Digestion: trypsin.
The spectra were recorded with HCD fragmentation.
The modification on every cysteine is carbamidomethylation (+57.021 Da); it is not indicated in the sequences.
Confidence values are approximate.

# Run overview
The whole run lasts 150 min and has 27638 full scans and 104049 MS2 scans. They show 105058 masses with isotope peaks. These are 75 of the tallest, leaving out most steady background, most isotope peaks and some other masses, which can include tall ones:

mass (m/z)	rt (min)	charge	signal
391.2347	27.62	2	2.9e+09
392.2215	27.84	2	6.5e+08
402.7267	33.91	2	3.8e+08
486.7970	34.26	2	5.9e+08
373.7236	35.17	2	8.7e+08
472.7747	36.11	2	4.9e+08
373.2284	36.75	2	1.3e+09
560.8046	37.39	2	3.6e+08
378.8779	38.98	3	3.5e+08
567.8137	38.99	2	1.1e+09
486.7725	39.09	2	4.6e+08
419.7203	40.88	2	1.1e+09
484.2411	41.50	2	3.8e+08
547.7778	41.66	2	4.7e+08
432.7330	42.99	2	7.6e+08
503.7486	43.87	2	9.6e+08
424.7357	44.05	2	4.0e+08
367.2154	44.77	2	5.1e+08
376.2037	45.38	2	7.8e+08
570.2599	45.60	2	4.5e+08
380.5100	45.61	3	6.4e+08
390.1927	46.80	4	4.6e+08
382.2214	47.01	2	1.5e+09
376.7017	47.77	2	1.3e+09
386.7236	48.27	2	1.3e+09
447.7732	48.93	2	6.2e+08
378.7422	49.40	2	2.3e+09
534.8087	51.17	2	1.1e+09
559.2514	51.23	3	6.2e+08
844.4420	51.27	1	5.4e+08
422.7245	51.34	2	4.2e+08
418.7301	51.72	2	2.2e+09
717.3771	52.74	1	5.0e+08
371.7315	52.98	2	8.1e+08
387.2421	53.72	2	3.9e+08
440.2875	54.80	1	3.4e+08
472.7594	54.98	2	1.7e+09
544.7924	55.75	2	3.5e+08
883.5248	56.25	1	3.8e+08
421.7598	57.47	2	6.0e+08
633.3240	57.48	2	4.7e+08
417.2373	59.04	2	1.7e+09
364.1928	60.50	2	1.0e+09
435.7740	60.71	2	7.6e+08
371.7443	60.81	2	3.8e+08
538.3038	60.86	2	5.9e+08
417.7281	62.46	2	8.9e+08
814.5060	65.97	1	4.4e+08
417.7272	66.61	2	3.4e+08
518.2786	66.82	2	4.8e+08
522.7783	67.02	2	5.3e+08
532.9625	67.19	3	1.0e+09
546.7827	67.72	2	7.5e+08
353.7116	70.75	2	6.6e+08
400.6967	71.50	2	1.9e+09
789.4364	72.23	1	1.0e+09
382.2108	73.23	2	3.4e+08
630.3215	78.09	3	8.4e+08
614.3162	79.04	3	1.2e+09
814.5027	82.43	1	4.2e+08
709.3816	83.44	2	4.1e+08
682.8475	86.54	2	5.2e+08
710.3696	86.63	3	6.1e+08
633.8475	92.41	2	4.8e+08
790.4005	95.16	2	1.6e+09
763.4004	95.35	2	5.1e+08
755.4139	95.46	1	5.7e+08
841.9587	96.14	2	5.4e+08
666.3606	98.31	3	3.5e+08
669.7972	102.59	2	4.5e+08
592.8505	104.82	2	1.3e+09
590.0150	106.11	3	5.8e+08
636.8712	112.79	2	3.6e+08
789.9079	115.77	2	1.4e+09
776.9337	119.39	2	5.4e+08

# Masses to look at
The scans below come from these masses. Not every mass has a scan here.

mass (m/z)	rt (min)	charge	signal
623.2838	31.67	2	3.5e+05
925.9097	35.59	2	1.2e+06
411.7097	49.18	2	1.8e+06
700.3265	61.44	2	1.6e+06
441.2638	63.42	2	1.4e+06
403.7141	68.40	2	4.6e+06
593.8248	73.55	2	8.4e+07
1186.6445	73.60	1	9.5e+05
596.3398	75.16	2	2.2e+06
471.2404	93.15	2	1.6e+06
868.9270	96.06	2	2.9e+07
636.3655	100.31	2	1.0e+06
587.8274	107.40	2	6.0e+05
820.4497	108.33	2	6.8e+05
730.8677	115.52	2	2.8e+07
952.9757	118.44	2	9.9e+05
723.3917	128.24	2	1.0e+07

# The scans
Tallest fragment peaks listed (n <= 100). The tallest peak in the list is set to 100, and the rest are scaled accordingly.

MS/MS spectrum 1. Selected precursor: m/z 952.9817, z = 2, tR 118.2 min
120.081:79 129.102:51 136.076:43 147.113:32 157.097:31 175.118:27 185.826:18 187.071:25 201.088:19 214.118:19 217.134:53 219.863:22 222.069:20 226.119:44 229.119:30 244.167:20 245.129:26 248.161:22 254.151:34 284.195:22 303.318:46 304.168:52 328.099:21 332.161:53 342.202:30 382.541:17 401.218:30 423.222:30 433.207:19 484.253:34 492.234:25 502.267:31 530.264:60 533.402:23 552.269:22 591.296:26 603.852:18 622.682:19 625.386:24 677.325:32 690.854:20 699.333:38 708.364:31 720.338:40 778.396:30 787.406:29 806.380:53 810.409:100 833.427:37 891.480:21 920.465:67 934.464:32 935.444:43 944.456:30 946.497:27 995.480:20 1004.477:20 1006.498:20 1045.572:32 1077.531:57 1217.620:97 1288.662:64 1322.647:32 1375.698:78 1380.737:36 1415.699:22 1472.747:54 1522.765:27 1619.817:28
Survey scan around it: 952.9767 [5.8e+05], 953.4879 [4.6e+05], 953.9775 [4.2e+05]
Best match: VGEPFSAGDVILEVETDK, 99%
Peak identities:
- 147.113: y1
- 492.234: y4
- 591.296: y5
- 720.338: y6
- 833.427: y7
- 946.497: y8
- 1045.572: y9
- 1217.620: y11
- 1288.662: y12
- 1375.698: y13
- 1522.765: y14
- 1619.817: y15
- 810.409: y15(2+)
- 157.097: b2
- 530.264: b5
- 129.102: a2
- 502.267: a5
- 944.456: parent-NH3(2+)
- 332.161: int PFS
- 342.202: int LEV
- 120.081: Imm-F

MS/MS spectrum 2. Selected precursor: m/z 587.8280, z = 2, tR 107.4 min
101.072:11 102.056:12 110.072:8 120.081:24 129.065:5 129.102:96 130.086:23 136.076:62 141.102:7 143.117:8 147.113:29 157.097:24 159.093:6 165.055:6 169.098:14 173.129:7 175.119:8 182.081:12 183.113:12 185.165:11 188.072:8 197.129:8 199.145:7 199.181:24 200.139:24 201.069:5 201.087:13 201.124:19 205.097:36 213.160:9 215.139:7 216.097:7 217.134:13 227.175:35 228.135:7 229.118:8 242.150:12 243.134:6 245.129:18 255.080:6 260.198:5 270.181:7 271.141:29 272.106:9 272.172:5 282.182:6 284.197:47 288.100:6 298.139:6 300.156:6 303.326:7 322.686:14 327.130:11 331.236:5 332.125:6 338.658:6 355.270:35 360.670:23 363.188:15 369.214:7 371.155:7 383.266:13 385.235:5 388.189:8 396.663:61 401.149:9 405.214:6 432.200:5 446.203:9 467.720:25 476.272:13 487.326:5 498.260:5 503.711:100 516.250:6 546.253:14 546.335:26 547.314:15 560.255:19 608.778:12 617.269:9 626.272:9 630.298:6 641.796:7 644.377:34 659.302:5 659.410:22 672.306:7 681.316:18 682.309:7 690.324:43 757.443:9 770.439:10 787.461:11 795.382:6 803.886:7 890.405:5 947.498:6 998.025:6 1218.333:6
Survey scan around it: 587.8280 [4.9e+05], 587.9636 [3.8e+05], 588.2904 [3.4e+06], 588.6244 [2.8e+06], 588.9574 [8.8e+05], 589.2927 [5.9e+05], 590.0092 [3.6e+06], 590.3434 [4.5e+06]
Best match: [Gln->pyro-Glu]-QYLQISQAIK, 90%
Peak identities:
- 147.113: y1
- 260.198: y2
- 331.236: y3
- 546.335: y5
- 659.410: y6
- 787.461: y7
- 388.189: b3
- 516.250: b4
- 129.102: y1-H2O
- 130.086: y1-NH3
- 770.439: y7-NH3
- 385.235: y7-H2O(2+)
- 371.155: b3-NH3
- 101.072: Imm-Q
- 136.076: Imm-Y

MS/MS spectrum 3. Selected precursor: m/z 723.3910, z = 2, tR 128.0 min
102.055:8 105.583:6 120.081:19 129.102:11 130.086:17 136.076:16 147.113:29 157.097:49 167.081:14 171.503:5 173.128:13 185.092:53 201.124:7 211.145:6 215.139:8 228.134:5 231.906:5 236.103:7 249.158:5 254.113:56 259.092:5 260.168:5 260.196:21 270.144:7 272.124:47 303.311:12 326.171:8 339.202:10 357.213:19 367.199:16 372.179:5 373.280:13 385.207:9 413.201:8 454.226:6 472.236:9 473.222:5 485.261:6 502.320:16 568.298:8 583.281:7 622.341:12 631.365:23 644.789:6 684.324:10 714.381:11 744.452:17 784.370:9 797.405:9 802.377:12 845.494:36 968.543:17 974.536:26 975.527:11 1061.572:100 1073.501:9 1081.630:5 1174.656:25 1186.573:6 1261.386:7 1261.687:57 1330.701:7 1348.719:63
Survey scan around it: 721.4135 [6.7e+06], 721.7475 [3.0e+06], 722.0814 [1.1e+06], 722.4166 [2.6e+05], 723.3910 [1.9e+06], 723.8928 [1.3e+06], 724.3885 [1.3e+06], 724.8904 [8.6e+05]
Best match: PSSLSETIEELLK, 99%
Peak identities:
- 147.113: y1
- 260.196: y2
- 373.280: y3
- 502.320: y4
- 631.365: y5
- 744.452: y6
- 845.494: y7
- 974.536: y8
- 1061.572: y9
- 1174.656: y10
- 1261.687: y11
- 1348.719: y12
- 185.092: b2
- 272.124: b3
- 385.207: b4
- 472.236: b5
- 1073.501: b10
- 1186.573: b11
- 129.102: y1-H2O
- 130.086: y1-NH3
- 622.341: y11-H2O(2+)
- 1330.701: y12-H2O
- 167.081: b2-H2O
- 254.113: b3-H2O
- 367.199: b4-H2O
- 454.226: b5-H2O
- 684.324: b7-H2O
- 797.405: b8-H2O
- 157.097: a2
- 357.213: a4
- 714.381: parent-H2O(2+)
- 173.128: int SL-CO
- 201.124: int SL
- 215.139: int TI
- 259.092: int EE
- 473.222: int ETIE
- 485.261: int IEEL
- 102.055: Imm-E

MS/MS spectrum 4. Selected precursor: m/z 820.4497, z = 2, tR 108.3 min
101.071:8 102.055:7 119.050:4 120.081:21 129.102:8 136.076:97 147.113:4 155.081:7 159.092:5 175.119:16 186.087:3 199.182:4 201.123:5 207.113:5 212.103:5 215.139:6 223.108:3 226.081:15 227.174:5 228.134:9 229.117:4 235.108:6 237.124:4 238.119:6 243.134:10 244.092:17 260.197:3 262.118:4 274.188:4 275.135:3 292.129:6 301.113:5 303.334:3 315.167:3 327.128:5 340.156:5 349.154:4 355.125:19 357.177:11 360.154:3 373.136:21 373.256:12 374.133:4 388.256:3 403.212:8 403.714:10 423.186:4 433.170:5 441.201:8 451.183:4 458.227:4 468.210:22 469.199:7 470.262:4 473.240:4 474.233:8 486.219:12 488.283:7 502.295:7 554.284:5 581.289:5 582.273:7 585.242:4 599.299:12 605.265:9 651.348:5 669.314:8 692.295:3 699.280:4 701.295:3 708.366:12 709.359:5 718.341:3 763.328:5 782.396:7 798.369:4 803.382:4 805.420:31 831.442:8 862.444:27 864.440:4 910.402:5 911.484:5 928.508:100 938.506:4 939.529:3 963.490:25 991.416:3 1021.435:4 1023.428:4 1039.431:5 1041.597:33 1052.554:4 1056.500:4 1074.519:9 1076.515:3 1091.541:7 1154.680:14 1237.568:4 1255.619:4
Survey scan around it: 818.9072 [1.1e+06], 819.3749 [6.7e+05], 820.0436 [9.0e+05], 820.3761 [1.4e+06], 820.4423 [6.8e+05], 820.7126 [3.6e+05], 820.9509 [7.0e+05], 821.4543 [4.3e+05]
Best match: ENELLLPSELNQLK, 99%
Peak identities:
- 147.113: y1
- 260.197: y2
- 388.256: y3
- 502.295: y4
- 928.508: y8
- 1041.597: y9
- 1154.680: y10
- 244.092: b2
- 373.136: b3
- 486.219: b4
- 599.299: b5
- 129.102: y1-H2O
- 911.484: y8-NH3
- 226.081: b2-H2O
- 355.125: b3-H2O
- 468.210: b4-H2O
- 469.199: b4-NH3
- 581.289: b5-H2O
- 582.273: b5-NH3
- 102.055: a1
- 458.227: a4
- 357.177: int NEL
- 470.262: int NELL
- 101.071: Imm-Q

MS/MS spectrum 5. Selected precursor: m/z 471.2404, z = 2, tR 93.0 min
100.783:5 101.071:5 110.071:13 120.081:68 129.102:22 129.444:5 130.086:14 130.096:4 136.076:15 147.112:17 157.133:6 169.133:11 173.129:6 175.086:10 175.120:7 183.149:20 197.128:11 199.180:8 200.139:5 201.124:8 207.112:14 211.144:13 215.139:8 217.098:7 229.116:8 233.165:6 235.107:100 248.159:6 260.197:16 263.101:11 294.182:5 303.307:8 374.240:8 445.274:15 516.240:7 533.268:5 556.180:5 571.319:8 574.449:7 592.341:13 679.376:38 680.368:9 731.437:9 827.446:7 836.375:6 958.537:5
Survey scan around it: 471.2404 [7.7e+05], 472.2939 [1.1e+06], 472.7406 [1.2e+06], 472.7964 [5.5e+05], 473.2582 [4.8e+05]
Best match: DFSFANLK, 99%
Peak identities:
- 147.112: y1
- 260.197: y2
- 374.240: y3
- 445.274: y4
- 592.341: y5
- 679.376: y6
- 263.101: b2
- 129.102: y1-H2O
- 130.086: y1-NH3
- 235.107: a2
- 120.081: Imm-F

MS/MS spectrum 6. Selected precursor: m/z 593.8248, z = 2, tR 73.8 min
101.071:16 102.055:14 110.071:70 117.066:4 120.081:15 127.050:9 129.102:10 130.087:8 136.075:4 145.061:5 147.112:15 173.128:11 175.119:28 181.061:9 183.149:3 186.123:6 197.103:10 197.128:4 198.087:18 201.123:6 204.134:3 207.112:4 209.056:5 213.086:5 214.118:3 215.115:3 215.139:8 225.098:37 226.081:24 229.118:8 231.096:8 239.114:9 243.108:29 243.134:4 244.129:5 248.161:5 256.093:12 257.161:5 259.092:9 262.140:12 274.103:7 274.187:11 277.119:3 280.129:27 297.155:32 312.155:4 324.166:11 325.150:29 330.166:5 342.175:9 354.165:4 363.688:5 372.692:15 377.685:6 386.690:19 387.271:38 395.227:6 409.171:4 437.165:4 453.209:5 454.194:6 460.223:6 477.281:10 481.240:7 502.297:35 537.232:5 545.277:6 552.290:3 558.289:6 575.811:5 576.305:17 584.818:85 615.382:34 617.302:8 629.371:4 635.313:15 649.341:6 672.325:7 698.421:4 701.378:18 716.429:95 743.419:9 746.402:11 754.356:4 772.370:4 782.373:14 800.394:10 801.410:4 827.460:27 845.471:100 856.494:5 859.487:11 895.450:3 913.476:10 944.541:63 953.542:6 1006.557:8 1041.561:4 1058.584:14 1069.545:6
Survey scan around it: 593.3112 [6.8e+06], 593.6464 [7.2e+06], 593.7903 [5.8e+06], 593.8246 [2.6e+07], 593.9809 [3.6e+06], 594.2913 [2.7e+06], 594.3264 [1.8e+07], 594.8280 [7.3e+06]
Best match: QNVETLDIVR, 99%
Peak identities:
- 175.119: y1
- 274.187: y2
- 387.271: y3
- 502.297: y4
- 615.382: y5
- 716.429: y6
- 845.471: y7
- 944.541: y8
- 1058.584: y9
- 243.108: b2
- 342.175: b3
- 257.161: y2-NH3
- 698.421: y6-H2O
- 827.460: y7-H2O
- 1041.561: y9-NH3
- 225.098: b2-H2O
- 226.081: b2-NH3
- 324.166: b3-H2O
- 325.150: b3-NH3
- 453.209: b4-H2O
- 454.194: b4-NH3
- 782.373: b7-H2O
- 895.450: b8-H2O
- 101.071: a1
- 215.115: a2
- 584.818: parent-H2O(2+)
- 186.123: int NV-CO
- 197.128: int TL-H2O
- 201.123: int VE-CO
- 213.086: int ET-H2O
- 214.118: int NV
- 215.139: int TL
- 229.118: int VE
- 231.096: int ET
- 312.155: int VET-H2O
- 330.166: int VET
- 102.055: Imm-E
Likely also present: HTELPGHFIGLNTVDK/3 at m/z 593.31, with y1 147.112, b2 239.114, y2 262.140, b4 481.240, b6 635.313, y7 746.402, b7 772.370, y8 859.487, y9 1006.557

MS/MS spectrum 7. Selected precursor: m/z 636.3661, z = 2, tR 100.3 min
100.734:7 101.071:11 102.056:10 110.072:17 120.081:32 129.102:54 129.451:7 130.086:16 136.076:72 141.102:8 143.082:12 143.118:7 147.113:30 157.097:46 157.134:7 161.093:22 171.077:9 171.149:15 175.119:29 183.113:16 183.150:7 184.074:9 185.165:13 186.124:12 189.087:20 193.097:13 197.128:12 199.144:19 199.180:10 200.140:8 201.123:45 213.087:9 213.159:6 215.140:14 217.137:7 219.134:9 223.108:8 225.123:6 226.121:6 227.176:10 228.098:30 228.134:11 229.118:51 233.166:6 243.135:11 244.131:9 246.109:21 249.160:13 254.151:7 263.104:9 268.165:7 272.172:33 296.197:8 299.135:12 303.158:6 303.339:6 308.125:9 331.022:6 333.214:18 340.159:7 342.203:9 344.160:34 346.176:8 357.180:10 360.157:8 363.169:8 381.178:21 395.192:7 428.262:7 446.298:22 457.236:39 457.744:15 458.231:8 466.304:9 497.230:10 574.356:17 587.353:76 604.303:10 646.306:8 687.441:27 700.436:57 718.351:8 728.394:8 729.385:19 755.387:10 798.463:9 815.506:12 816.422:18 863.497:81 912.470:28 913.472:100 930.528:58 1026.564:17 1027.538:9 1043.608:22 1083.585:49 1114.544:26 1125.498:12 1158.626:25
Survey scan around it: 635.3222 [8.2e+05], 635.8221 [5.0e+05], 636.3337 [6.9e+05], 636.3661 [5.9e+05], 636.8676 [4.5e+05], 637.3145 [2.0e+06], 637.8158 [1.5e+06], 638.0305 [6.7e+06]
Best match: LDIDQLQLSVK, 99%
Peak identities:
- 147.113: y1
- 333.214: y3
- 446.298: y4
- 574.356: y5
- 687.441: y6
- 815.506: y7
- 930.528: y8
- 1043.608: y9
- 229.118: b2
- 342.203: b3
- 129.102: y1-H2O
- 130.086: y1-NH3
- 201.123: a2
- 357.180: int IDQ
- 101.071: Imm-Q

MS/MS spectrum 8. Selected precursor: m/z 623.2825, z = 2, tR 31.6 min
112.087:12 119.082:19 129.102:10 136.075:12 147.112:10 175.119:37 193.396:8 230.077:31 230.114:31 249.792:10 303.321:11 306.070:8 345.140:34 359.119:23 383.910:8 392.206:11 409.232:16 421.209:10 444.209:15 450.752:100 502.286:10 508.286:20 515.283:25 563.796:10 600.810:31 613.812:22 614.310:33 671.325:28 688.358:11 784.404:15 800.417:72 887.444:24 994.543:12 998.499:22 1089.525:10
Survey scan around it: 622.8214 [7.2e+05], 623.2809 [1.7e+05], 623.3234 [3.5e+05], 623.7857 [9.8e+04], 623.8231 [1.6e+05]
Best match: NDESPSTPSSPK, 90%
Peak identities:
- 147.112: y1
- 515.283: y5
- 800.417: y8
- 887.444: y9
- 230.077: b2
- 359.119: b3
- 129.102: y1-H2O

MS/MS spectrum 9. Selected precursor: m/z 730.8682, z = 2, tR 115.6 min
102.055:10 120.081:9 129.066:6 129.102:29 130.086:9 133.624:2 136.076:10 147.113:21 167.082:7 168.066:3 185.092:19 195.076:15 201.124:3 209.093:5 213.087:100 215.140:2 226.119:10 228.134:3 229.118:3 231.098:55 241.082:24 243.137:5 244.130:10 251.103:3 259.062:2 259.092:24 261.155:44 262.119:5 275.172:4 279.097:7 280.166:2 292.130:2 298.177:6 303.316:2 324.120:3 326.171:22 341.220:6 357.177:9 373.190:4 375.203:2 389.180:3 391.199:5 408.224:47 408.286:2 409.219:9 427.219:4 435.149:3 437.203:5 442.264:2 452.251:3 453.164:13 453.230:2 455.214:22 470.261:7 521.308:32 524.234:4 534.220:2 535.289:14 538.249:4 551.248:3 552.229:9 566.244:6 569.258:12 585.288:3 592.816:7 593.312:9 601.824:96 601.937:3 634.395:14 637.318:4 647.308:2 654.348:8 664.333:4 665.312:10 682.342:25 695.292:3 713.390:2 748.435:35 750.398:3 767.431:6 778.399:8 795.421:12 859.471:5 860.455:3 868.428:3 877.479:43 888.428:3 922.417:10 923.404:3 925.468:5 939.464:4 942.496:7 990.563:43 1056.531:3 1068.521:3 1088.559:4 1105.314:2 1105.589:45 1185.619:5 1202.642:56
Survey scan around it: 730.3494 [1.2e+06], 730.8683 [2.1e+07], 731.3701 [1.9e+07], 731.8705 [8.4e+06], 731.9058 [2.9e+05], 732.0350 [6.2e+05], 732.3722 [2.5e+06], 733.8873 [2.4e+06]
Best match: EEPDLENLLFNK, 99%
Peak identities:
- 147.113: y1
- 261.155: y2
- 408.224: y3
- 521.308: y4
- 634.395: y5
- 748.435: y6
- 877.479: y7
- 990.563: y8
- 1105.589: y9
- 1202.642: y10
- 601.824: y10(2+)
- 259.092: b2
- 129.102: y1-H2O
- 130.086: y1-NH3
- 244.130: y2-NH3
- 391.199: y3-NH3
- 859.471: y7-H2O
- 860.455: y7-NH3
- 1088.559: y9-NH3
- 1185.619: y10-NH3
- 592.816: y10-H2O(2+)
- 593.312: y10-NH3(2+)
- 241.082: b2-H2O
- 453.164: b4-H2O
- 566.244: b5-H2O
- 695.292: b6-H2O
- 922.417: b8-H2O
- 923.404: b8-NH3
- 102.055: a1
- 231.098: a2
- 185.092: int PD-CO
- 201.124: int DL-CO
- 213.087: int PD
- 228.134: int NL
- 229.118: int DL
- 262.119: int FN
- 326.171: int PDL
- 341.220: int NLL
- 357.177: int LEN
- 375.203: int LFN
- 455.214: int EPDL
- 470.261: int LENL
- 569.258: int PDLEN
- 682.342: int PDLENL
- 120.081: Imm-F

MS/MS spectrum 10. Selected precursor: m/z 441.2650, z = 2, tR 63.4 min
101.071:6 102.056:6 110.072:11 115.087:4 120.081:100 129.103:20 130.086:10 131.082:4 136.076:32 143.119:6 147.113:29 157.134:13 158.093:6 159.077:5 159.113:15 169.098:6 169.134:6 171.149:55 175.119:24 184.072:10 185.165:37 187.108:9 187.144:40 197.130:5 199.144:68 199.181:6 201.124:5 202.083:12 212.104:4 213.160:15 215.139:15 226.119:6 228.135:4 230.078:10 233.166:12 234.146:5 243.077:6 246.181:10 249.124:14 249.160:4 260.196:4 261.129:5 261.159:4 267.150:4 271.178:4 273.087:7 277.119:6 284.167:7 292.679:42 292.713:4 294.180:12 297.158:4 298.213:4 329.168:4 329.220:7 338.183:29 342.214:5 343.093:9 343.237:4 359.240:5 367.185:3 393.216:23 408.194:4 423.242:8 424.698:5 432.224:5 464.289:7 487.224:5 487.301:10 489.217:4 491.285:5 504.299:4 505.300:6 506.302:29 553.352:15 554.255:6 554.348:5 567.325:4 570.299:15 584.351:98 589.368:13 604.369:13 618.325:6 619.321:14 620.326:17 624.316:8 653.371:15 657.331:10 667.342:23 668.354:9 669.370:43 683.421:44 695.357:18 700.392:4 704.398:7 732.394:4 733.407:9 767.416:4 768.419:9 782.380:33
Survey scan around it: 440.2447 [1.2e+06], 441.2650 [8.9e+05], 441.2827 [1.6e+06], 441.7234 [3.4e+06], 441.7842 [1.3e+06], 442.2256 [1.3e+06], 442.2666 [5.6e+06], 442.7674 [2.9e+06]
Best match: VPTPQAIR, 75%
Peak identities:
- 175.119: y1
- 359.240: y3
- 487.301: y4
- 584.351: y5
- 292.679: y5(2+)
- 197.130: b2
- 158.093: y1-NH3
- 271.178: y2-NH3
- 342.214: y3-NH3
- 567.325: y5-NH3
- 284.167: y5-NH3(2+)
- 169.134: a2
- 101.071: Imm-Q

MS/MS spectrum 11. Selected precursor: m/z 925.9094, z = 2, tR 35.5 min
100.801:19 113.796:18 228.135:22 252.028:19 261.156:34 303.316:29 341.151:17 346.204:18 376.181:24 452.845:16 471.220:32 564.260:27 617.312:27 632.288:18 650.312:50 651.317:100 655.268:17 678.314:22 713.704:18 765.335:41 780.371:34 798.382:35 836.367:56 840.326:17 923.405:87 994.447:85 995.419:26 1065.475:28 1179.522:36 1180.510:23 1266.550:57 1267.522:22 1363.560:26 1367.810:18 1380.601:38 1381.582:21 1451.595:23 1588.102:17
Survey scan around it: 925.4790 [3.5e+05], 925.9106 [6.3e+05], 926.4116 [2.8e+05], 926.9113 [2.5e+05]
Best match: GDLNANSNAASASNSTDNK, 99%
Peak identities:
- 261.156: y2
- 376.181: y3
- 564.260: y5
- 678.314: y6
- 765.335: y7
- 836.367: y8
- 923.405: y9
- 994.447: y10
- 1065.475: y11
- 1179.522: y12
- 1266.550: y13
- 1380.601: y14
- 471.220: b5
- 1363.560: y14-NH3
- 655.268: b7-NH3
- 228.135: int LN

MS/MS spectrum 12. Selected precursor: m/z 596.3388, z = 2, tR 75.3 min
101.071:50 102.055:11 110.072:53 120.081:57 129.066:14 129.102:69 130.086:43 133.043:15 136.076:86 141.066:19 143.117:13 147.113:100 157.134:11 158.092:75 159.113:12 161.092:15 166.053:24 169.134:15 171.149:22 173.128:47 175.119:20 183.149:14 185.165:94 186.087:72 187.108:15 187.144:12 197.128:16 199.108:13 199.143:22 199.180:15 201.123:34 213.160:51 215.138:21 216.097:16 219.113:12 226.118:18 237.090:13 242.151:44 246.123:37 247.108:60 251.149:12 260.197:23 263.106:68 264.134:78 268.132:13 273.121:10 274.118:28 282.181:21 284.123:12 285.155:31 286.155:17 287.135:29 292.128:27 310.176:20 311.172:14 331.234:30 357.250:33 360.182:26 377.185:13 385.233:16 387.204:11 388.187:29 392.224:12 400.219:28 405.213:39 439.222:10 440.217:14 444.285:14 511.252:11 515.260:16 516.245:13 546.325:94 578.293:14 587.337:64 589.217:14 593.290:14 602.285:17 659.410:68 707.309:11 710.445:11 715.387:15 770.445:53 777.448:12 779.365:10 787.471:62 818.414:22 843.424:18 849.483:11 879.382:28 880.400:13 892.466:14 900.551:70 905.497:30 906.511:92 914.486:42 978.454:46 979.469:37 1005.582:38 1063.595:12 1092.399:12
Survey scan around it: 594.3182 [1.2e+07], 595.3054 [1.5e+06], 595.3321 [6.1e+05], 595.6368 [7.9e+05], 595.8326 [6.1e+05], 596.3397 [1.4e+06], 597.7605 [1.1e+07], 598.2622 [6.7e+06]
Relative to scan 2, the neutral mass is about 17.02 Da heavier. Recurring here: scan 2's y1, y2, y3, y5, y6 and y7. Moved by the same mass: scan 2's b3 to 405.213.
Best match: QYLQISQAIK, 99%
Peak identities:
- 147.113: y1
- 260.197: y2
- 331.234: y3
- 546.325: y5
- 659.410: y6
- 787.471: y7
- 900.551: y8
- 292.128: b2
- 405.213: b3
- 129.102: y1-H2O
- 130.086: y1-NH3
- 770.445: y7-NH3
- 385.233: y7-H2O(2+)
- 274.118: b2-H2O
- 387.204: b3-H2O
- 388.187: b3-NH3
- 515.260: b4-H2O
- 516.245: b4-NH3
- 101.071: a1
- 264.134: a2
- 587.337: parent-H2O(2+)
- 287.135: int SQA
- 400.219: int ISQA
- 136.076: Imm-Y

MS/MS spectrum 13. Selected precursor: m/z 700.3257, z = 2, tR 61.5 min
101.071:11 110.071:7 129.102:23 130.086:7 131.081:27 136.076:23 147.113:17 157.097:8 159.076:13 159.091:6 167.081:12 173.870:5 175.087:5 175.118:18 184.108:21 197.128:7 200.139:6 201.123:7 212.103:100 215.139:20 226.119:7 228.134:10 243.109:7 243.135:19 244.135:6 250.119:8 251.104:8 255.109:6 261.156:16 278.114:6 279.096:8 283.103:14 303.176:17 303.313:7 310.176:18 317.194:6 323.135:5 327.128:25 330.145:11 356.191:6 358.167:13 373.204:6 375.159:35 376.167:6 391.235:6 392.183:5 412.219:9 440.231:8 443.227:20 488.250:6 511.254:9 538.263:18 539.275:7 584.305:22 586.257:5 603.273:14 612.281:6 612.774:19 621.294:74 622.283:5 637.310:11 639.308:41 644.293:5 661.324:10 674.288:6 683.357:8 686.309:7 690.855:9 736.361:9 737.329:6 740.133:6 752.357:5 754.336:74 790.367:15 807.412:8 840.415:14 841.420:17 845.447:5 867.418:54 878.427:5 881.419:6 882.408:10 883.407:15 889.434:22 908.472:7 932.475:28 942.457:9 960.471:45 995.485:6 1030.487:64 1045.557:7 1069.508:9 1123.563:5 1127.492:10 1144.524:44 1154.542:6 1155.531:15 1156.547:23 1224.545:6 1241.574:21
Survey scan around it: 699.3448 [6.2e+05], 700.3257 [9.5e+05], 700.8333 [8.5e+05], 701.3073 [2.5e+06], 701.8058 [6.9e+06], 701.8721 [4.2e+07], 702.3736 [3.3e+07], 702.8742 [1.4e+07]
Best match: SAPNYLDTYNNK, 99%
Peak identities:
- 147.113: y1
- 261.156: y2
- 538.263: y4
- 639.308: y5
- 754.336: y6
- 867.418: y7
- 1030.487: y8
- 1144.524: y9
- 1241.574: y10
- 621.294: y10(2+)
- 159.076: b2
- 129.102: y1-H2O
- 130.086: y1-NH3
- 358.167: y3-NH3
- 622.283: y5-NH3
- 1127.492: y9-NH3
- 1224.545: y10-NH3
- 612.281: y10-H2O(2+)
- 612.774: y10-NH3(2+)
- 131.081: a2
- 228.134: a3
- 392.183: int YLD
- 488.250: int PNYL
- 603.273: int PNYLD
- 136.076: Imm-Y

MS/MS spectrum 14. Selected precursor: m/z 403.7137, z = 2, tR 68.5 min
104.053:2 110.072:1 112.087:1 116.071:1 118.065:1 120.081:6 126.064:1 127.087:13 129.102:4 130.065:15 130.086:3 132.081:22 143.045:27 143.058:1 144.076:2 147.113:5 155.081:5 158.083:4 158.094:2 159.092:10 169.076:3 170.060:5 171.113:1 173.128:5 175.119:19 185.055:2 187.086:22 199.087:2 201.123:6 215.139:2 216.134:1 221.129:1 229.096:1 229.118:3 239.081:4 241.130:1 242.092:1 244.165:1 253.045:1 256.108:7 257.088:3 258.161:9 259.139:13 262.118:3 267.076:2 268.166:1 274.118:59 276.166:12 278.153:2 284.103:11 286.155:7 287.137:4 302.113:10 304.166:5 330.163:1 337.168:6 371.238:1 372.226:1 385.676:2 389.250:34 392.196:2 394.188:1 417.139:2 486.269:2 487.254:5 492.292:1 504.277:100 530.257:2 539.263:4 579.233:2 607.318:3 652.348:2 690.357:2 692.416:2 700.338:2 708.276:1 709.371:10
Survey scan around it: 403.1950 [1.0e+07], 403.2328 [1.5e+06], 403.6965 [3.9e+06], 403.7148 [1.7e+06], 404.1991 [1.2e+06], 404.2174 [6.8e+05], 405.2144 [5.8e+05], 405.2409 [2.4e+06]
Best match: PGIFNMK, 90%
Peak identities:
- 147.113: y1
- 278.153: y2
- 392.196: y3
- 539.263: y4
- 652.348: y5
- 709.371: y6
- 155.081: b2
- 268.166: b3
- 129.102: y1-H2O
- 130.086: y1-NH3
- 127.087: a2
- 104.053: Imm-M
- 120.081: Imm-F

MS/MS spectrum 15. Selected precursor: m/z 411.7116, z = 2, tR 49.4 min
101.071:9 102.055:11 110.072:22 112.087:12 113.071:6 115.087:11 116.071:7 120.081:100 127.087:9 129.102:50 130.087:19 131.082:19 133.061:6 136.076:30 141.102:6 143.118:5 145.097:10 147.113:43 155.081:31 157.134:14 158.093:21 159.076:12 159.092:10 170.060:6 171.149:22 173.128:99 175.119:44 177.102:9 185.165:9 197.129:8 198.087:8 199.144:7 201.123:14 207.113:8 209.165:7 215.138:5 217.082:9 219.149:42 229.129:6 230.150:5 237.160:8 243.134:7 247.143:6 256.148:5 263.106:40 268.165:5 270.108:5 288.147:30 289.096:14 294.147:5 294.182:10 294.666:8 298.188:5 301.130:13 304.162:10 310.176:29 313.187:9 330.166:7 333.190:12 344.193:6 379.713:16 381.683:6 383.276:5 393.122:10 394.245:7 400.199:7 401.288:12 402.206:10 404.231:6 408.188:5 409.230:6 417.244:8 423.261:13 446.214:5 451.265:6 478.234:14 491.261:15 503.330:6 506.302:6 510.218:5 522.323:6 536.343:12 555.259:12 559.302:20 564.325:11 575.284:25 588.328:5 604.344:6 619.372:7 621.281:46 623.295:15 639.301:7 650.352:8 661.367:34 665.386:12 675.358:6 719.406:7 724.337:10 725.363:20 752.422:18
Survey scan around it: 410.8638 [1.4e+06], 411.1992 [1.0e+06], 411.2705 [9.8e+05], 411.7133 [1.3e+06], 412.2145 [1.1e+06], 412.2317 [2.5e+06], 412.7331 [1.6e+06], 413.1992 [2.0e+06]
Against scan 14, this peptide measures about 16.00 Da heavier. Shared peaks include that scan's b2, b3 and y1. Shifted by that mass: scan 14's y2 to 294.147, y3 to 408.188, y4 to 555.259, y6 to 725.363.
Best match: PGIFNM[Oxidation]K, 90%
Peak identities:
- 147.113: y1
- 294.147: y2
- 408.188: y3
- 555.259: y4
- 725.363: y6
- 155.081: b2
- 268.165: b3
- 129.102: y1-H2O
- 130.087: y1-NH3
- 230.150: y2-CH4SO
- 344.193: y3-CH4SO
- 491.261: y4-CH4SO
- 604.344: y5-CH4SO
- 661.367: y6-CH4SO
- 127.087: a2
- 379.713: parent-CH4SO(2+)
- 120.081: Imm-F

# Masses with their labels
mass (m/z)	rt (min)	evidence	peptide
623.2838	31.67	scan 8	NDESPSTPSSPK
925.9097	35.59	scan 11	GDLNANSNAASASNSTDNK
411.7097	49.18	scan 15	PGIFNM[Oxidation]K
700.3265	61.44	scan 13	SAPNYLDTYNNK
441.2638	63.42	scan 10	VPTPQAIR (uncertain)
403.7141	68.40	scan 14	PGIFNMK
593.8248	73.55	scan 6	QNVETLDIVR
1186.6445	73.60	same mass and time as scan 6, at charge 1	QNVETLDIVR
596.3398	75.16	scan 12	QYLQISQAIK
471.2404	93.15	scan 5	DFSFANLK
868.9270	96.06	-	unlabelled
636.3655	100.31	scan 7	LDIDQLQLSVK
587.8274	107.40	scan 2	[Gln->pyro-Glu]-QYLQISQAIK
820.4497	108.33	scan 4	ENELLLPSELNQLK
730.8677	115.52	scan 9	EEPDLENLLFNK
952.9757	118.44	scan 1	VGEPFSAGDVILEVETDK
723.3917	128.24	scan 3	PSSLSETIEELLK